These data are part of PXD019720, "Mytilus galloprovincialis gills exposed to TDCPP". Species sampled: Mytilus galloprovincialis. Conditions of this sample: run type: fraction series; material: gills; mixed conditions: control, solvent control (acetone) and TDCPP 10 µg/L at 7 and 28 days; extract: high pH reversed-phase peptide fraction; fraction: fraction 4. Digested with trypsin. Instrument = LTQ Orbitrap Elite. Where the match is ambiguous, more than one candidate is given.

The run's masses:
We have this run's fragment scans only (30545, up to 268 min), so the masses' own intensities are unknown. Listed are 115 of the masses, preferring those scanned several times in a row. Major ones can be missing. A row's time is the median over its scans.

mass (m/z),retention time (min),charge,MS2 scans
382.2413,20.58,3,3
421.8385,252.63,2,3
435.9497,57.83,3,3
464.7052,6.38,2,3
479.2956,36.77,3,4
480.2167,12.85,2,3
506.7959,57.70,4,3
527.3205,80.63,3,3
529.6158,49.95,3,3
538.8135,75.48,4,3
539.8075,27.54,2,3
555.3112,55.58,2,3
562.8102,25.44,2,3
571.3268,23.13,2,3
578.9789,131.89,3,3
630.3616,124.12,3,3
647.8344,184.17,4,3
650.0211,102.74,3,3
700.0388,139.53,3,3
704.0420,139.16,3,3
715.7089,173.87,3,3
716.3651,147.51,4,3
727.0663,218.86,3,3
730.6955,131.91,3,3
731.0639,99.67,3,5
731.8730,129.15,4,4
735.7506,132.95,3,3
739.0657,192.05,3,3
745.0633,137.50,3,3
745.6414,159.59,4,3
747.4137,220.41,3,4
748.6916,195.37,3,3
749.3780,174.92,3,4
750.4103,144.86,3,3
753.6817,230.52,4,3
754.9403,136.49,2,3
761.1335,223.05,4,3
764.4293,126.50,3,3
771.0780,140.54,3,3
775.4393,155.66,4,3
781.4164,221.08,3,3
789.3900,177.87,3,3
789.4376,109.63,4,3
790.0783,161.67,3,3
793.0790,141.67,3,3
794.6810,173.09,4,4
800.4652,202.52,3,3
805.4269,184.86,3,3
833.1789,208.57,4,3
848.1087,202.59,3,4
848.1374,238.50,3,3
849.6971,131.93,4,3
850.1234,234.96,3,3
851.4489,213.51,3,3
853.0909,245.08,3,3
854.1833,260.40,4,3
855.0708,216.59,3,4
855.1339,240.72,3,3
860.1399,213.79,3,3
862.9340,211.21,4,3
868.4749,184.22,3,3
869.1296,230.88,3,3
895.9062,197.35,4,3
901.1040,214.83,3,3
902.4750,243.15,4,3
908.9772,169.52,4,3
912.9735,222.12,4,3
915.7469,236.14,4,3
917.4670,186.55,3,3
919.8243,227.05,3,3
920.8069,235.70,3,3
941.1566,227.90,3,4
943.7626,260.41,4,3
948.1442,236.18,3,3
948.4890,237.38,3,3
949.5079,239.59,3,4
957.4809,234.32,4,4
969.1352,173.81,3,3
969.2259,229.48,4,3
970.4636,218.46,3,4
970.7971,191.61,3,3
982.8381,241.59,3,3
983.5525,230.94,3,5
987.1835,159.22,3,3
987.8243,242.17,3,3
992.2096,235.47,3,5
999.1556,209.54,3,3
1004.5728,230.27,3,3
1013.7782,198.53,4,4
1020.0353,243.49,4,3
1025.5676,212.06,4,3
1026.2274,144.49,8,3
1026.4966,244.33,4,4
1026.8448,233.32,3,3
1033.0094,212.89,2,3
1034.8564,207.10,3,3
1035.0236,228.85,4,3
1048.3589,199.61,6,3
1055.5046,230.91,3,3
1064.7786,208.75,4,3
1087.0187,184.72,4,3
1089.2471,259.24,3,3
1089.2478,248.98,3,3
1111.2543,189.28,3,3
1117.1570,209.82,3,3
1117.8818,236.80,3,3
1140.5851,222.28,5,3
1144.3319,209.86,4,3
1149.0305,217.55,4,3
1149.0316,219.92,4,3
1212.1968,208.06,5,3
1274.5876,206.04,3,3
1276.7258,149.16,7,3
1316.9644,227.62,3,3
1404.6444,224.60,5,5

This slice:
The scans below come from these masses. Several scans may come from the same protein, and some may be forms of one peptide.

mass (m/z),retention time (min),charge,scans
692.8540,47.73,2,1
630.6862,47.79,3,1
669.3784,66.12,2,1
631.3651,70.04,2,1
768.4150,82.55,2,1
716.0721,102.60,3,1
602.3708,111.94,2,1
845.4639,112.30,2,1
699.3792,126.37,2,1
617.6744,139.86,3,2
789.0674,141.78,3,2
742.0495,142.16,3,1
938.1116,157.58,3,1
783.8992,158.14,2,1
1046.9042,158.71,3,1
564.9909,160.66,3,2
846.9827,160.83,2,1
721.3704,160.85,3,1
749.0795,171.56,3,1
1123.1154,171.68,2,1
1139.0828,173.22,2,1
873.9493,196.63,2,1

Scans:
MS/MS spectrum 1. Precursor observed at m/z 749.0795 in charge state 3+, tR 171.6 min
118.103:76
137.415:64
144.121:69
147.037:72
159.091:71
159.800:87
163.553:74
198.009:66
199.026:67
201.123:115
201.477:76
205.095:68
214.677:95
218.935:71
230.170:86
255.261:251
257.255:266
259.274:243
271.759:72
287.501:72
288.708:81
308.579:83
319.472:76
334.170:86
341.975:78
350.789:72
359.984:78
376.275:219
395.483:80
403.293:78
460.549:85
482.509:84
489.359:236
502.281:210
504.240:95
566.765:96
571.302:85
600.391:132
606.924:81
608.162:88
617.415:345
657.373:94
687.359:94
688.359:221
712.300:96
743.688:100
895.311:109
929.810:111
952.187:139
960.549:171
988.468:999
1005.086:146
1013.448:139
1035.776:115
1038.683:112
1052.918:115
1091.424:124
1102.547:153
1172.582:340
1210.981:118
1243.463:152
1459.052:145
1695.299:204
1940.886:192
Identified fragments:
Imm-W 159.091
tag ion 230.170
y1 376.275
y2 489.359
b3 502.281
y3-NH3 600.391
y3 617.415
b4 688.359
y6 960.549
b7 988.468
b9 1172.582
Peptide matches:
- [TMT6plex]-GNTWQGDIAIDDIQLK[TMT6plex] (confidence 0.99)
From: Uncharacterized protein (MGAL_10B032120, A0A8B6CYA5)

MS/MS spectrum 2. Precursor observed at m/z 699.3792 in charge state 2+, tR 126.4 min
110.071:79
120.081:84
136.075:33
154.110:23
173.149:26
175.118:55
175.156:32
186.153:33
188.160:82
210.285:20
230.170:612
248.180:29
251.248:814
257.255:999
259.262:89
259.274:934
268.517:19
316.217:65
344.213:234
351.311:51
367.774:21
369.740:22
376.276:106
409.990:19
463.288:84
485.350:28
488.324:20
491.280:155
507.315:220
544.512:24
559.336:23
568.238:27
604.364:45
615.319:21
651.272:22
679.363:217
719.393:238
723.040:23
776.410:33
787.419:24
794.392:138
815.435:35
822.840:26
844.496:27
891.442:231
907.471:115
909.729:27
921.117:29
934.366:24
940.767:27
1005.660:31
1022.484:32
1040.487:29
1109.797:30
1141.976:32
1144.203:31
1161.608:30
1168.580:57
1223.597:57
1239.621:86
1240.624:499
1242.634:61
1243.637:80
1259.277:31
Identified fragments:
Imm-F 120.081
tag ion 230.170
a1 316.217
b1 344.213
y1 376.276
a2 463.288
b2 491.280
y2 507.315
b3 604.364
y4 679.363
b4 719.393
b5 776.410
y5 794.392
b6 891.442
y6 907.471
b7 1022.484
Peptide matches:
- [TMT6plex]-NFLDGDMK[TMT6plex] (confidence 0.99)
From: Endophilin-B (MGAL_10B062503, A0A8B6EMN7)

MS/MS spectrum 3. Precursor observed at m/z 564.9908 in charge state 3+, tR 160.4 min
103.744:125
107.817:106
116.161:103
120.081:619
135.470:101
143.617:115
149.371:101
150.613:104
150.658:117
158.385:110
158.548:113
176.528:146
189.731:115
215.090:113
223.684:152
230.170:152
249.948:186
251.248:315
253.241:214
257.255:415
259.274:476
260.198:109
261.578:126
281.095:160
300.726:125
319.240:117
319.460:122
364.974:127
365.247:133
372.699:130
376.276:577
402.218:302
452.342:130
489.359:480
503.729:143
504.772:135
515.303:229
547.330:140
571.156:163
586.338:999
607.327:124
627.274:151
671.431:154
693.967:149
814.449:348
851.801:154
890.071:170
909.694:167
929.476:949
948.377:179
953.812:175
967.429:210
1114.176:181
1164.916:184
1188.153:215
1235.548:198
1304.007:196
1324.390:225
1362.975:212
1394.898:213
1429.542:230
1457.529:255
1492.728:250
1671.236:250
Identified fragments:
Imm-F 120.081
tag ion 230.170
y1 376.276
b2 402.218
y2 489.359
b3 515.303
b4 586.338
b6 814.449
b7 929.476
Peptide matches:
- [TMT6plex]-GDIAIDDFQLK[TMT6plex] (confidence 0.99)
From: Uncharacterized protein (MGAL_10B032120, A0A8B6CYA5)

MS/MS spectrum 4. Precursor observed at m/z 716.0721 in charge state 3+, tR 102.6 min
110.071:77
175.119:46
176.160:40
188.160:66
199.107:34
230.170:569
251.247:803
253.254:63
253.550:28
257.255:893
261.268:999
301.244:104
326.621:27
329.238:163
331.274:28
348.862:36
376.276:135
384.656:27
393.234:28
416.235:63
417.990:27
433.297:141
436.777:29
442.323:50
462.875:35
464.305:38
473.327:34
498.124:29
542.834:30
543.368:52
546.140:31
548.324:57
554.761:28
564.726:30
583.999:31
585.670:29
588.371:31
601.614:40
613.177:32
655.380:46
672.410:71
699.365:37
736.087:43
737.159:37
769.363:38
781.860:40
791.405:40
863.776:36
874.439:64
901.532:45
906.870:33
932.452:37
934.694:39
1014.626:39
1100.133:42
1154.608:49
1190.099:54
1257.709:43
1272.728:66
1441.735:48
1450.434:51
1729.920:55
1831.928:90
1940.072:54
Identified fragments:
tag ion 230.170
a1 301.244
b1 329.238
y1 376.276
y2 433.297
b2 442.323
b3 543.368
y3 548.324
b4 672.410
y5 791.405
Peptide matches:
- [TMT6plex]-VITEYK[TMT6plex]YNEDGK[TMT6plex] (confidence 0.90)
From: Eukaryotic translation initiation factor 3 subunit G (MGAL_10B086930, A0A8B6FYC3)

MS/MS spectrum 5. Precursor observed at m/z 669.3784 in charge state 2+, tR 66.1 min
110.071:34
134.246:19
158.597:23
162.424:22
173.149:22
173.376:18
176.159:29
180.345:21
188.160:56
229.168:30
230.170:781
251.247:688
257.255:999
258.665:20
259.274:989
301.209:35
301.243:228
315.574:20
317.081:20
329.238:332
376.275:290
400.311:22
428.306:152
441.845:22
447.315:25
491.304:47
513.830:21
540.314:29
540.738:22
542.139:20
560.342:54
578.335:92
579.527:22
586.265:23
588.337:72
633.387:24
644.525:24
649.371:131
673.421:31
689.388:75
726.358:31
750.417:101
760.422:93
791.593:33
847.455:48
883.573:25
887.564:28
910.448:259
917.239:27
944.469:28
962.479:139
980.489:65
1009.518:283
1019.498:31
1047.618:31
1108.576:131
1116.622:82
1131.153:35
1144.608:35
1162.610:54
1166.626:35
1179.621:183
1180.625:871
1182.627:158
Identified fragments:
tag ion 230.170
a1 301.243
b1 329.238
y1 376.275
a2 400.311
b2 428.306
y2 491.304
a3 560.342
y3 578.335
b3 588.337
y4 649.371
b4 689.388
y5 750.417
b5 760.422
b6 847.455
y6 910.448
b7-H2O 944.469
b7 962.479
y7 1009.518
Peptide matches:
- [TMT6plex]-VVC[Carbamidomethyl]TASDK[TMT6plex] (confidence 0.99)
From: Band 7 domain-containing protein (MGAL_10B038988, A0A8B6CU95)

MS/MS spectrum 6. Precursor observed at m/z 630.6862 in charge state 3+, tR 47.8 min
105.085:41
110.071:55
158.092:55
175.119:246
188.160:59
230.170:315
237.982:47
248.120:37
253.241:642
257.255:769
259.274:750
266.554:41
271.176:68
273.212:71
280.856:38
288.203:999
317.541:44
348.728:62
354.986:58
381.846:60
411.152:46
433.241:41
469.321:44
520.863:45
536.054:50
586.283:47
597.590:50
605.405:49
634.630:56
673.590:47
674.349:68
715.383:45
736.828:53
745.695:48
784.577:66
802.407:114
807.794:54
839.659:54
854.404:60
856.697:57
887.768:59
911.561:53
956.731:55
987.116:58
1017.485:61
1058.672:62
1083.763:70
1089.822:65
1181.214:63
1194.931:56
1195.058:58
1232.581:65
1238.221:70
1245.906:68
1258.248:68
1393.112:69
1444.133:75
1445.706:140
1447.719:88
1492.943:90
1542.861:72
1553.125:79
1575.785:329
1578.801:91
Identified fragments:
y1-NH3 158.092
y1 175.119
tag ion 230.170
y2-NH3 271.176
a1 273.212
y2 288.203
y5-NH3 586.283
y6 674.349
y7 802.407
y9 1017.485
y11 1232.581
Peptide matches:
- [TMT6plex]-AK[TMT6plex]SQNTQAEADLR (confidence 0.99)
From: Endophilin-B (MGAL_10B062503, A0A8B6EMN7)

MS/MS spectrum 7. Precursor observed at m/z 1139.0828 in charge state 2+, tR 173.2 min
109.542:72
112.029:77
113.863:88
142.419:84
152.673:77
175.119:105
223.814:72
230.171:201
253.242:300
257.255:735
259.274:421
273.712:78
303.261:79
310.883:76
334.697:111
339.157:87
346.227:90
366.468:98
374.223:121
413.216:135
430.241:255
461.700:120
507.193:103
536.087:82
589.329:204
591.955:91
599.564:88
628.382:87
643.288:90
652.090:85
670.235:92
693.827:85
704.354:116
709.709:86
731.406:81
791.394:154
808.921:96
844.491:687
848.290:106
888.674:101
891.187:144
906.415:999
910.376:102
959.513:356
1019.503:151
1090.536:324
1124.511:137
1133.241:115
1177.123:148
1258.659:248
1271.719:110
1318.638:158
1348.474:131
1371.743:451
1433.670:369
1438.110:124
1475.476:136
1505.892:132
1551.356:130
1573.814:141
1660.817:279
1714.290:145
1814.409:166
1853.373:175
Identified fragments:
y1 175.119
tag ion 230.171
a2 346.227
b2 374.223
y4-NH3 413.216
y4 430.241
b5 704.354
y7 731.406
b6 791.394
y8 844.491
b7 906.415
y9 959.513
b8 1019.503
b9 1090.536
y12 1258.659
b11 1318.638
y13 1371.743
b12 1433.670
y15 1573.814
y16 1660.817
Peptide matches:
- [TMT6plex]-GSGWSSDIAIDDISLTPGTR (confidence 0.99)
From: Uncharacterized protein (MGAL_10B032120, A0A8B6CYA5)

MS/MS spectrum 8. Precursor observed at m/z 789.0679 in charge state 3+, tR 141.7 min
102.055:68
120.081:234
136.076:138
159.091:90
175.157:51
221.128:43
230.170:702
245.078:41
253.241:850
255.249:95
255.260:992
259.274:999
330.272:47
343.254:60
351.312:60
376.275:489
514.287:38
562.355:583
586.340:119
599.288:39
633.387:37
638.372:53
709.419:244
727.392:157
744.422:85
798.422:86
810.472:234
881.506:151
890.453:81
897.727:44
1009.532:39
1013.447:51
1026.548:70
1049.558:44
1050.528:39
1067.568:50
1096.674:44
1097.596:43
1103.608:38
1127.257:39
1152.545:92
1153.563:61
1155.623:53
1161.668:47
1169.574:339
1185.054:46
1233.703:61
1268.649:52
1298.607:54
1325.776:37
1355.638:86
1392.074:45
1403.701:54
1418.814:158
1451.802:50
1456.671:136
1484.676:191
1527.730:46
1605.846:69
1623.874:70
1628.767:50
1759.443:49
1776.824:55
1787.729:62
Identified fragments:
Imm-E 102.055
Imm-F 120.081
Imm-Y 136.076
Imm-W 159.091
tag ion 230.170
y1 376.275
y2 562.355
y3 709.419
b4-NH3 727.392
b4 744.422
y4 810.472
y5 881.506
b5-NH3 890.453
y7-H2O 1049.558
y7-NH3 1050.528
y7 1067.568
b7-NH3 1152.545
b7 1169.574
b8 1298.607
b9 1355.638
b10 1484.676
Peptide matches:
- [TMT6plex]-RTQEYFDEGEATFWK[TMT6plex] (confidence 0.99)
From: Endonuclease/exonuclease/phosphatase domain-containing protein (MGAL_10B017030, A0A8B6C964)

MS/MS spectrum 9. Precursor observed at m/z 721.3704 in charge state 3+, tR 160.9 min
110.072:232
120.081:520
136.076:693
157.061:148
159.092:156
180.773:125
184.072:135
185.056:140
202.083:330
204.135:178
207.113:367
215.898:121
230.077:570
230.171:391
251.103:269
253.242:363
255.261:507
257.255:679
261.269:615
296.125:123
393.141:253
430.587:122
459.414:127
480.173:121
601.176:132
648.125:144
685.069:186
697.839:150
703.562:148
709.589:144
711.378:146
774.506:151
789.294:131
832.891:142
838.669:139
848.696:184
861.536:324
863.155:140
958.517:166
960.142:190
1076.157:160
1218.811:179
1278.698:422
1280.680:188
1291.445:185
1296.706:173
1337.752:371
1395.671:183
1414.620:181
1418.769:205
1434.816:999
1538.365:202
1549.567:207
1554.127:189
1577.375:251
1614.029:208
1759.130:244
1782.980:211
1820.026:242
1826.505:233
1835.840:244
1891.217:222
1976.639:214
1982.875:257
Identified fragments:
Imm-F 120.081
Imm-Y 136.076
a2 202.083
b2 230.077
tag ion 230.171
b3 393.141
b4 480.173
y4 774.506
y5 861.536
y9 1337.752
y10 1434.816
Peptide matches:
- NDYSFTPSEFLSLEK[TMT6plex]R (confidence 0.85)
From: Endonuclease/exonuclease/phosphatase domain-containing protein (MGAL_10B017030, A0A8B6C964)

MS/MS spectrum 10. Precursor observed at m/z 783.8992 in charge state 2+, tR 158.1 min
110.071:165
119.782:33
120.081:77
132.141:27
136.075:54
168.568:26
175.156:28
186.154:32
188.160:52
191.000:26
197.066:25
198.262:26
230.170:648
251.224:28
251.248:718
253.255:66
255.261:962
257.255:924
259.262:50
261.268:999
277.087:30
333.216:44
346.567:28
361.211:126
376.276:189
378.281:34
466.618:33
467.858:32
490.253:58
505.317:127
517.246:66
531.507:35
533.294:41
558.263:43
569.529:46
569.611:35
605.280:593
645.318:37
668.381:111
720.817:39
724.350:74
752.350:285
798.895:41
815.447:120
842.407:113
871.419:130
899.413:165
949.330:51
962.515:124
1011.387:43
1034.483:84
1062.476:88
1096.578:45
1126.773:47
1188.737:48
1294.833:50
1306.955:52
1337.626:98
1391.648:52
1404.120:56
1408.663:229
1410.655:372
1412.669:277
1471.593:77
Identified fragments:
Imm-F 120.081
Imm-Y 136.075
tag ion 230.170
a1 333.216
b1 361.211
y1 376.276
b2 490.253
y2 505.317
b3 605.280
y3 668.381
a4 724.350
b4 752.350
y4 815.447
a5 871.419
b5 899.413
y5 962.515
a6 1034.483
b6 1062.476
Peptide matches:
- [TMT6plex]-MEDFFYEK[TMT6plex] (confidence 0.99)
From: Endophilin-B (MGAL_10B062503, A0A8B6EMN7)

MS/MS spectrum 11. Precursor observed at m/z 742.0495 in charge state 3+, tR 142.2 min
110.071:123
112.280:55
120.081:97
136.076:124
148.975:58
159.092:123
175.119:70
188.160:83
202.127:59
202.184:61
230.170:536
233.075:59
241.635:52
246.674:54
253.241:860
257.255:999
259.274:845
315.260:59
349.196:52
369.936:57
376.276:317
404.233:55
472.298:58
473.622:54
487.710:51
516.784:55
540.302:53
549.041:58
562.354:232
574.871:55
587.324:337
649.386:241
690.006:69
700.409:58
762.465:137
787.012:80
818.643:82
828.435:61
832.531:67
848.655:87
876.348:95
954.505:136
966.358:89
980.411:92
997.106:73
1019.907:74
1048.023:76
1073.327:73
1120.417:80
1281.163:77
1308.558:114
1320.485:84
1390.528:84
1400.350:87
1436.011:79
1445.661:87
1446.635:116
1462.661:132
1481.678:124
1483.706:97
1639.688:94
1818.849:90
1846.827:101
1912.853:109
Identified fragments:
Imm-W 159.092
tag ion 230.170
a1 315.260
y1 376.276
b2 472.298
y2 562.354
b3 587.324
y3 649.386
b4 700.409
y4 762.465
b6-NH3 954.505
b10 1462.661
Peptide matches:
- [TMT6plex]-IEDLRDEC[Carbamidomethyl]SDLSWK[TMT6plex] (confidence 0.99)
From: VWFA domain-containing protein (MGAL_10B018349, A0A8B6BZC7)

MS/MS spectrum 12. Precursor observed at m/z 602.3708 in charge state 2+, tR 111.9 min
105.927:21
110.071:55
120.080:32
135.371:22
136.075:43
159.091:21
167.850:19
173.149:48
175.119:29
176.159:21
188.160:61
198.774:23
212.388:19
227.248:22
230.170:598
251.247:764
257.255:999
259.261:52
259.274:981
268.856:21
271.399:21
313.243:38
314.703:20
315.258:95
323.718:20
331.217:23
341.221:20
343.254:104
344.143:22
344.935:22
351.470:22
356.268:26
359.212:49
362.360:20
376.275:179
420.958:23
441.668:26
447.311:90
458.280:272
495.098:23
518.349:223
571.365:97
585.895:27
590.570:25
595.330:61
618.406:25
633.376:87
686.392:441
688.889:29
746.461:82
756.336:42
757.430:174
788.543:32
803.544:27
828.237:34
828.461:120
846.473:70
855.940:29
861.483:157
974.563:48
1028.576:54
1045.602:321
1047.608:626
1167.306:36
Identified fragments:
tag ion 230.170
a1 315.258
b1 343.254
internal-DLD 344.143
y1 376.275
y2 447.311
b2 458.280
y3 518.349
b3 571.365
y4 633.376
b4 686.392
y5 746.461
b5 757.430
b6 828.461
y6 861.483
Peptide matches:
- [TMT6plex]-LDLDAAK[TMT6plex] (confidence 0.99)
From: Endophilin-B (MGAL_10B062503, A0A8B6EMN7)

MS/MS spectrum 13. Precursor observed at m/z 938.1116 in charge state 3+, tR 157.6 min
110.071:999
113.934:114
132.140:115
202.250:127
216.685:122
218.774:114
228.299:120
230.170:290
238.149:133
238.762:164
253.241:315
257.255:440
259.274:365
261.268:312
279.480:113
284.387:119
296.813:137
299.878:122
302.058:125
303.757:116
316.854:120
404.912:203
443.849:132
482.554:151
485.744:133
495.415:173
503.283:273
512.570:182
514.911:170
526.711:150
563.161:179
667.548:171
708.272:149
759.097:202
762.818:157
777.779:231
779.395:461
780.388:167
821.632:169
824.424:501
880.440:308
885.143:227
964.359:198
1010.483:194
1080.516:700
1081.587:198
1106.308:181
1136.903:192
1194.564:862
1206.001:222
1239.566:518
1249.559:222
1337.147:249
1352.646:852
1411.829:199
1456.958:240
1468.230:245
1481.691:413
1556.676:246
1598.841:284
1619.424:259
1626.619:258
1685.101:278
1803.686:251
Identified fragments:
Imm-H 110.071
tag ion 230.170
b2 503.283
b4 779.395
y7 824.424
b5 880.440
b7 1080.516
b8 1194.564
y10 1239.566
y11 1352.646
y12 1481.691
Peptide matches:
- [TMT6plex]-C[Carbamidomethyl]IFETEANHELNWDYQSLGTR (confidence 0.90)
From: Uncharacterized protein (MGAL_10B032120, A0A8B6CYA5)

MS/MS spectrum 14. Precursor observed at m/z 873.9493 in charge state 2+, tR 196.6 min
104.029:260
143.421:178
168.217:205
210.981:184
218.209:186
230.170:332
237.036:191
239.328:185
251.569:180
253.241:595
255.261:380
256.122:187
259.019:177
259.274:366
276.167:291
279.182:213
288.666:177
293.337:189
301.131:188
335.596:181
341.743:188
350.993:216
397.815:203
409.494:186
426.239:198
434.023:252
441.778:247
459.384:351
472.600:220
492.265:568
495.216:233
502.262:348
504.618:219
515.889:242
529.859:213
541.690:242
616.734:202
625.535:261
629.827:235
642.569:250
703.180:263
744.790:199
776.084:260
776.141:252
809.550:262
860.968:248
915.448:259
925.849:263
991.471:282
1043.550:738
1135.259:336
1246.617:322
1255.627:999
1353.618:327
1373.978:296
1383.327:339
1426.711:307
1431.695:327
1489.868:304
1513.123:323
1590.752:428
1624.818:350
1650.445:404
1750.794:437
Identified fragments:
tag ion 230.170
y2 276.167
b2 492.265
y4 502.262
y8 1043.550
y10 1255.627
y11-NH3 1353.618
Peptide matches:
- [TMT6plex]-FDPDEWLLPETR (confidence 0.90)
From: VWFA domain-containing protein (MGAL_10B018349, A0A8B6BZC7)

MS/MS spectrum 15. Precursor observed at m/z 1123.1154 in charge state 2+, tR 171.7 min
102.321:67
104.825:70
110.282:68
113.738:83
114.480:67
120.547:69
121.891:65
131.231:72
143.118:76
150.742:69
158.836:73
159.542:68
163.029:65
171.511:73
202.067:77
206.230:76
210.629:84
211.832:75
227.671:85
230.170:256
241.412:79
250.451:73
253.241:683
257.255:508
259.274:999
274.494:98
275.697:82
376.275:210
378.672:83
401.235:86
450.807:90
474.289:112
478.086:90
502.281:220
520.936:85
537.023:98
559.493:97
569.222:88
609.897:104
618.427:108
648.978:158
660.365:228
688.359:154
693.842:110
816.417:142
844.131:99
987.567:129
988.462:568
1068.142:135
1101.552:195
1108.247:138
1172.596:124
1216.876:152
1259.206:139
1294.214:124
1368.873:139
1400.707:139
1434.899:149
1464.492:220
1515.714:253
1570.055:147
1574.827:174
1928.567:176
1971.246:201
Same neutral mass as scan 1, at another charge and at about the same time. Recurring here: scan 1's b3, b4, b7, b9 and y1.
Identified fragments:
tag ion 230.170
y1 376.275
b2 401.235
a3 474.289
b3 502.281
a4 660.365
b4 688.359
b5 816.417
b7 988.462
b8 1101.552
b9 1172.596
b11 1400.707
b12 1515.714
Peptide matches:
- [TMT6plex]-GNTWQGDIAIDDIQLK[TMT6plex] (confidence 0.99)
From: Uncharacterized protein (MGAL_10B032120, A0A8B6CYA5)

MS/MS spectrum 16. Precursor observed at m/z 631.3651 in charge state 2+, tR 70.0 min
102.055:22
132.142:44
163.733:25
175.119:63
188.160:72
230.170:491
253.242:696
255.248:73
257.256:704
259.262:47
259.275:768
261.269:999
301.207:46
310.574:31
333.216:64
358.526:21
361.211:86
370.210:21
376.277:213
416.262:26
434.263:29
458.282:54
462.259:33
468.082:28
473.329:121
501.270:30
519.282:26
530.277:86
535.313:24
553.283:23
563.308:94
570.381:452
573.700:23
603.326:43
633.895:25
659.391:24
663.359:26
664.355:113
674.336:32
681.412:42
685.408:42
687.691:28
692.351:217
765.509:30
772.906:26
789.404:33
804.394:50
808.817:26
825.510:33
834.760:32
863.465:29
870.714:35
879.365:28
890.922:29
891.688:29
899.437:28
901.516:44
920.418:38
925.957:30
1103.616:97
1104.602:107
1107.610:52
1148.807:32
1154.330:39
Identified fragments:
Imm-E 102.055
tag ion 230.170
a1 333.216
b1 361.211
y1 376.277
a2 434.263
b2 462.259
y2 473.329
a3 535.313
b3 563.308
y3 570.381
a4 664.355
b4-H2O 674.336
y4-H2O 681.412
b4 692.351
b5 789.404
y6 901.516
Peptide matches:
- [TMT6plex]-MTTEPPK[TMT6plex] (confidence 0.85)
From: Dynein axonemal heavy chain 2 (MGAL_10B068513, A0A8B6HAM2)

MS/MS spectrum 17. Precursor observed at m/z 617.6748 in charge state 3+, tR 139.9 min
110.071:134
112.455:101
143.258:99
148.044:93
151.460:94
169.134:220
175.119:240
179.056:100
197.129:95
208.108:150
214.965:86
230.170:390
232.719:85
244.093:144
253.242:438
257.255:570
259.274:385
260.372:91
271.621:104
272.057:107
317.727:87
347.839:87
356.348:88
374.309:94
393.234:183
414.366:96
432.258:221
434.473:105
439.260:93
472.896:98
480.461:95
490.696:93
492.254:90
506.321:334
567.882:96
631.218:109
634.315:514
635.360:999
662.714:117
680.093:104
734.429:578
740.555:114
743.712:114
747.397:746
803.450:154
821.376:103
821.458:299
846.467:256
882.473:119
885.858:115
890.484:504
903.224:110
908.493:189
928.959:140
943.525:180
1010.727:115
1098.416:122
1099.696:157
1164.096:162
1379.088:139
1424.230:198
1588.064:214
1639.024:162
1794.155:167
Identified fragments:
internal-PV-CO 169.134
y1 175.119
internal-PV 197.129
tag ion 230.170
b1 393.234
y4 432.258
b2 506.321
y6 634.315
b3 635.360
b4 734.429
y7 747.397
b5-H2O 803.450
b5 821.458
y8 846.467
b6-H2O 890.484
b6 908.493
y9 943.525
Peptide matches:
- [TMT6plex]-YIEVSSPVISDSVAR (confidence 0.99)
From: Uncharacterized protein (MGAL_10B032120, A0A8B6CYA5)

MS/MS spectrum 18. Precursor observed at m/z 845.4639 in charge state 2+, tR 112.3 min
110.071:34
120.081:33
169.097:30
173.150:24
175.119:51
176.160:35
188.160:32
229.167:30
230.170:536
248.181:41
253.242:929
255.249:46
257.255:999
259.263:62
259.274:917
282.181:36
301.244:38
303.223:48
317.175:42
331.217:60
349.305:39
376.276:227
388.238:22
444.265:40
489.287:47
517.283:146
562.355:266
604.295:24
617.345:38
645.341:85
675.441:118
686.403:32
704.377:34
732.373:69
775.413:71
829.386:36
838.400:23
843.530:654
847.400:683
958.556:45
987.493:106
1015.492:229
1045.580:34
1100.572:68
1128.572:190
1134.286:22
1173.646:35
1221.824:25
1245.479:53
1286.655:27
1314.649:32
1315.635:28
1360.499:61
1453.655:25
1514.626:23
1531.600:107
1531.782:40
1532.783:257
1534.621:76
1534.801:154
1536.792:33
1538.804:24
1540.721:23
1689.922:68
Identified fragments:
tag ion 230.170
internal-PAL 282.181
a1 303.223
b1 331.217
y1 376.276
b2 388.238
a3 489.287
b3 517.283
y2 562.355
a4 617.345
b4 645.341
y3 675.441
a5 704.377
b5 732.373
b6-H2O 829.386
y5 843.530
b6 847.400
y6 958.556
a8 987.493
b8 1015.492
y7 1045.580
a9 1100.572
b9 1128.572
y8 1173.646
a10 1286.655
b10 1314.649
p 1689.922
Peptide matches:
- [TMT6plex]-TGEQSDPALWK[TMT6plex] (confidence 0.99)
From: Uncharacterized protein (MGAL_10B032120, A0A8B6CYA5)

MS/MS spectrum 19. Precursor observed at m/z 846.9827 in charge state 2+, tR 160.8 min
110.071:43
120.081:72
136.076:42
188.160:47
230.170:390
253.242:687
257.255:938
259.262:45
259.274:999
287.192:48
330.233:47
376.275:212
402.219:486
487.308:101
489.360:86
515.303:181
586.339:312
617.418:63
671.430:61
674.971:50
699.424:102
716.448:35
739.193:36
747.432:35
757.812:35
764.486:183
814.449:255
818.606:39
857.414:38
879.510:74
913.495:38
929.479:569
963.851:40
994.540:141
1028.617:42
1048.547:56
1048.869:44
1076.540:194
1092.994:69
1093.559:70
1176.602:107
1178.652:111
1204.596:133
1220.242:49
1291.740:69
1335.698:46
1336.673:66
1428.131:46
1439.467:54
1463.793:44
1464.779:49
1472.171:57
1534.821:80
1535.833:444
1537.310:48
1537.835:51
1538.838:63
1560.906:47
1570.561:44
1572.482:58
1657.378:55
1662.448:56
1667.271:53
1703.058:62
The same neutral mass as scan 3, in a different charge state and at about the same time. The peaks in common include that scan's b2, b3, b4, b6, b7, y1 and y2.
Identified fragments:
Imm-F 120.081
tag ion 230.170
b1 287.192
y1 376.275
b2 402.219
a3 487.308
y2 489.360
b3 515.303
b4 586.339
y3 617.418
a5 671.430
b5 699.424
y4 764.486
b6 814.449
y5 879.510
b7 929.479
y6 994.540
a8 1048.547
b8 1076.540
a9 1176.602
y8 1178.652
b9 1204.596
y9 1291.740
Peptide matches:
- [TMT6plex]-GDIAIDDFQLK[TMT6plex] (confidence 0.99)
From: Uncharacterized protein (MGAL_10B032120, A0A8B6CYA5)

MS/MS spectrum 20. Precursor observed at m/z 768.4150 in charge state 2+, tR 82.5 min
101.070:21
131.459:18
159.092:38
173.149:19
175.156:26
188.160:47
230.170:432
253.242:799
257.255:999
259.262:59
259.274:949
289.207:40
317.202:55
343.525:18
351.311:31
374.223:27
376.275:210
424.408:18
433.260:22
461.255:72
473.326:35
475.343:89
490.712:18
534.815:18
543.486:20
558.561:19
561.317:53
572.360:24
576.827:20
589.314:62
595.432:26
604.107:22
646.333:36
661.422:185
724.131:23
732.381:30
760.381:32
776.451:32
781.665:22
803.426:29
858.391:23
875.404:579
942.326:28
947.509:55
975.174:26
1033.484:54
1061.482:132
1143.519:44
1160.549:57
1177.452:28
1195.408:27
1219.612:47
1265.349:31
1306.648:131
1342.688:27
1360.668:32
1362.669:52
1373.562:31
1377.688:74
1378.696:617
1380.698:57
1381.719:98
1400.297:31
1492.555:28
Identified fragments:
Imm-Q 101.070
Imm-W 159.092
tag ion 230.170
a1 289.207
b1 317.202
b2 374.223
y1 376.275
a3 433.260
b3 461.255
y2 475.343
a4 561.317
b4 589.314
b5 646.333
y3 661.422
a6 732.381
b6 760.381
y4 776.451
b7 875.404
y6 947.509
a8 1033.484
b8 1061.482
b9-NH3 1143.519
b9 1160.549
Peptide matches:
- [TMT6plex]-SGSQGNDWVK[TMT6plex] (confidence 0.99)
From: Uncharacterized protein (MGAL_10B032120, A0A8B6CYA5)

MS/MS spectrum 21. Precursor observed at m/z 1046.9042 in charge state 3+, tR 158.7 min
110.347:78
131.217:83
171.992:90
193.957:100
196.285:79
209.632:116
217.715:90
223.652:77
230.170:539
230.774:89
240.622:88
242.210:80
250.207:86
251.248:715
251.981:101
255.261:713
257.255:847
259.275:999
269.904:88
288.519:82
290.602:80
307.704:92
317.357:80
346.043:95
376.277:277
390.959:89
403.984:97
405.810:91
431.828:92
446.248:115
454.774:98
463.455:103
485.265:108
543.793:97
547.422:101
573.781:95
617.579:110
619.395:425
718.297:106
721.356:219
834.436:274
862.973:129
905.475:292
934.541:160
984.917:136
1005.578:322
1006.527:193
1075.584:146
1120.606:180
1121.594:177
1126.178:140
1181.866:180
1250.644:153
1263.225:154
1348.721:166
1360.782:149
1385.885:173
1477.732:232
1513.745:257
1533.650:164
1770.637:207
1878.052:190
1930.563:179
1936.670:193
Identified fragments:
tag ion 230.170
y1 376.277
b2 446.248
y4 619.395
b5 721.356
b6 834.436
b7 905.475
y7 934.541
y8 1005.578
b8 1006.527
y9 1120.606
y11 1348.721
Peptide matches:
- [TMT6plex]-SETSSLATLANK[TMT6plex]EVEDASLDSGVK[TMT6plex] (confidence 0.99)
From: Endonuclease/exonuclease/phosphatase domain-containing protein (MGAL_10B017030, A0A8B6C964)

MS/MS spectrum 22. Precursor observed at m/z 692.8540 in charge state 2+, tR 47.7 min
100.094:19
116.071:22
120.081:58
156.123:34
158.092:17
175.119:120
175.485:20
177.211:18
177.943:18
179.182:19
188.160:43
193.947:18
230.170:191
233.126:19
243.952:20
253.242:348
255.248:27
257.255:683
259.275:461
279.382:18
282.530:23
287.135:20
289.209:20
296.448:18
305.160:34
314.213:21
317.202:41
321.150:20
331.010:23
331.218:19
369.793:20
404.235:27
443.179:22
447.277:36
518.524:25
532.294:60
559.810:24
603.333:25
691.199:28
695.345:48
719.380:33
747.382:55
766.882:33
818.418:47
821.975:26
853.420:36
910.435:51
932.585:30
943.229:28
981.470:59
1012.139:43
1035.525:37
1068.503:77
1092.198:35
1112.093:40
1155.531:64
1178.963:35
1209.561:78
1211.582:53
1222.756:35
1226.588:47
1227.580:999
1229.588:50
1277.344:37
Identified fragments:
Imm-F 120.081
y1-NH3 158.092
y1 175.119
tag ion 230.170
a1 289.209
y2-NH3 305.160
b1 317.202
b2 404.235
a3 447.277
b4 532.294
b5 603.333
y7 695.345
b7 747.382
b8 818.418
y9 853.420
y10 910.435
y11 981.470
y12 1068.503
Peptide matches:
- [TMT6plex]-SSAGASGATGSFR (confidence 0.99)
From: a variant or close relative of Eukaryotic translation initiation factor 3 subunit G (MGAL_10B086930, A0A8B6FYC3)

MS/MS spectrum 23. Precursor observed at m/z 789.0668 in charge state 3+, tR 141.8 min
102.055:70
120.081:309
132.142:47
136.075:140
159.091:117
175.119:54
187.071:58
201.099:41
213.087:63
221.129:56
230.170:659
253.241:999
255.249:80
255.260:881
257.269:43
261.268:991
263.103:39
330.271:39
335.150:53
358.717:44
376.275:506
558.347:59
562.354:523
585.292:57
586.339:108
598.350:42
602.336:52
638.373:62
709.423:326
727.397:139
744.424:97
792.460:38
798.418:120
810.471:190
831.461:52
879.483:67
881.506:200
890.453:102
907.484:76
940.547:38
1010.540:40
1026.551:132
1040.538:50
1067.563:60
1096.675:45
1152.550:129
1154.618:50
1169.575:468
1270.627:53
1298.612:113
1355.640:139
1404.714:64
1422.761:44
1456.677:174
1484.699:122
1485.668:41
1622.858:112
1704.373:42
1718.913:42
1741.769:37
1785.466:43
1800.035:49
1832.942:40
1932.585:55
Same precursor as scan 8 and at about the same time. The peaks in common include scan 8's b9, b10, y1, y2, y3, y4, y5 and y7.
Identified fragments:
Imm-E 102.055
Imm-F 120.081
Imm-Y 136.075
Imm-W 159.091
internal-EG 187.071
tag ion 230.170
internal-FD 263.103
y1 376.275
y2 562.354
b7++ 585.292
b3-NH3 598.350
y3 709.423
b4-NH3 727.397
b4 744.424
y4-H2O 792.460
y4 810.471
a5 879.483
y5 881.506
b5-NH3 890.453
b5 907.484
y6 1010.540
y7 1067.563
b7-NH3 1152.550
b7 1169.575
a8 1270.627
b8 1298.612
b9 1355.640
b10 1484.699
Peptide matches:
- [TMT6plex]-RTQEYFDEGEATFWK[TMT6plex] (confidence 0.99)
From: Endonuclease/exonuclease/phosphatase domain-containing protein (MGAL_10B017030, A0A8B6C964)

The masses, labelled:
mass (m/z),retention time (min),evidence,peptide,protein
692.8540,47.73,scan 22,[TMT6plex]-SSAGASGATGSFR,a variant or close relative of Eukaryotic translation initiation factor 3 subunit G (A0A8B6FYC3)
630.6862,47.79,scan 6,[TMT6plex]-AK[TMT6plex]SQNTQAEADLR,Endophilin-B (A0A8B6EMN7)
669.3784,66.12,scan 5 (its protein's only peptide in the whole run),[TMT6plex]-VVC[Carbamidomethyl]TASDK[TMT6plex],Band 7 domain-containing protein (A0A8B6CU95) (rests on one peptide)
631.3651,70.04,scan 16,[TMT6plex]-MTTEPPK[TMT6plex],Dynein axonemal heavy chain 2 (A0A8B6HAM2)
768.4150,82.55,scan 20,[TMT6plex]-SGSQGNDWVK[TMT6plex],Uncharacterized protein (A0A8B6CYA5)
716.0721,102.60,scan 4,[TMT6plex]-VITEYK[TMT6plex]YNEDGK[TMT6plex],Eukaryotic translation initiation factor 3 subunit G (A0A8B6FYC3)
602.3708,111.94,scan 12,[TMT6plex]-LDLDAAK[TMT6plex],Endophilin-B (A0A8B6EMN7)
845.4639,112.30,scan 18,[TMT6plex]-TGEQSDPALWK[TMT6plex],Uncharacterized protein (A0A8B6CYA5)
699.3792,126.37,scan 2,[TMT6plex]-NFLDGDMK[TMT6plex],Endophilin-B (A0A8B6EMN7)
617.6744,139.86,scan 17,[TMT6plex]-YIEVSSPVISDSVAR,Uncharacterized protein (A0A8B6CYA5)
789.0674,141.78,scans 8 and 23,[TMT6plex]-RTQEYFDEGEATFWK[TMT6plex],Endonuclease/exonuclease/phosphatase domain-containing protein (A0A8B6C964)
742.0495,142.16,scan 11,[TMT6plex]-IEDLRDEC[Carbamidomethyl]SDLSWK[TMT6plex],VWFA domain-containing protein (A0A8B6BZC7)
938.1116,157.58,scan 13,[TMT6plex]-C[Carbamidomethyl]IFETEANHELNWDYQSLGTR,Uncharacterized protein (A0A8B6CYA5)
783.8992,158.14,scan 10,[TMT6plex]-MEDFFYEK[TMT6plex],Endophilin-B (A0A8B6EMN7)
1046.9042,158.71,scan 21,[TMT6plex]-SETSSLATLANK[TMT6plex]EVEDASLDSGVK[TMT6plex],Endonuclease/exonuclease/phosphatase domain-containing protein (A0A8B6C964)
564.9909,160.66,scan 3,[TMT6plex]-GDIAIDDFQLK[TMT6plex],Uncharacterized protein (A0A8B6CYA5)
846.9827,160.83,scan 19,[TMT6plex]-GDIAIDDFQLK[TMT6plex],Uncharacterized protein (A0A8B6CYA5)
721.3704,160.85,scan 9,NDYSFTPSEFLSLEK[TMT6plex]R,Endonuclease/exonuclease/phosphatase domain-containing protein (A0A8B6C964)
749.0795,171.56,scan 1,[TMT6plex]-GNTWQGDIAIDDIQLK[TMT6plex],Uncharacterized protein (A0A8B6CYA5)
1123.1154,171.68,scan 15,[TMT6plex]-GNTWQGDIAIDDIQLK[TMT6plex],Uncharacterized protein (A0A8B6CYA5)
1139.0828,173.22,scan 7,[TMT6plex]-GSGWSSDIAIDDISLTPGTR,Uncharacterized protein (A0A8B6CYA5)
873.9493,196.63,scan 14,[TMT6plex]-FDPDEWLLPETR,VWFA domain-containing protein (A0A8B6BZC7)

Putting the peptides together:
- Scans 1, 3, 7, 13, 15, 17, 18, 19 and 20: 7 peptides of Uncharacterized protein (MGAL_10B032120, A0A8B6CYA5). These scans cover residues 218-238, 316-325, 345-364, 511-521, 579-593, 668-683 and 802-812 of its 856 residues.
- Scans 2, 6, 10 and 12: 4 peptides of Endophilin-B (MGAL_10B062503, A0A8B6EMN7). These scans cover residues 9-16, 83-90, 104-110 and 116-128 of its 287 residues.
- Scans 4 and 22: 2 peptides of Eukaryotic translation initiation factor 3 subunit G (MGAL_10B086930, A0A8B6FYC3) or of its close relatives.
- Scans 8, 9, 21 and 23: 3 peptides of Endonuclease/exonuclease/phosphatase domain-containing protein (MGAL_10B017030, A0A8B6C964). These scans cover residues 684-699, 745-759 and 768-791 of its 994 residues.
- Scans 11 and 14: 2 peptides of VWFA domain-containing protein (MGAL_10B018349, A0A8B6BZC7). These scans cover residues 728-741 and 866-877 of its 1205 residues.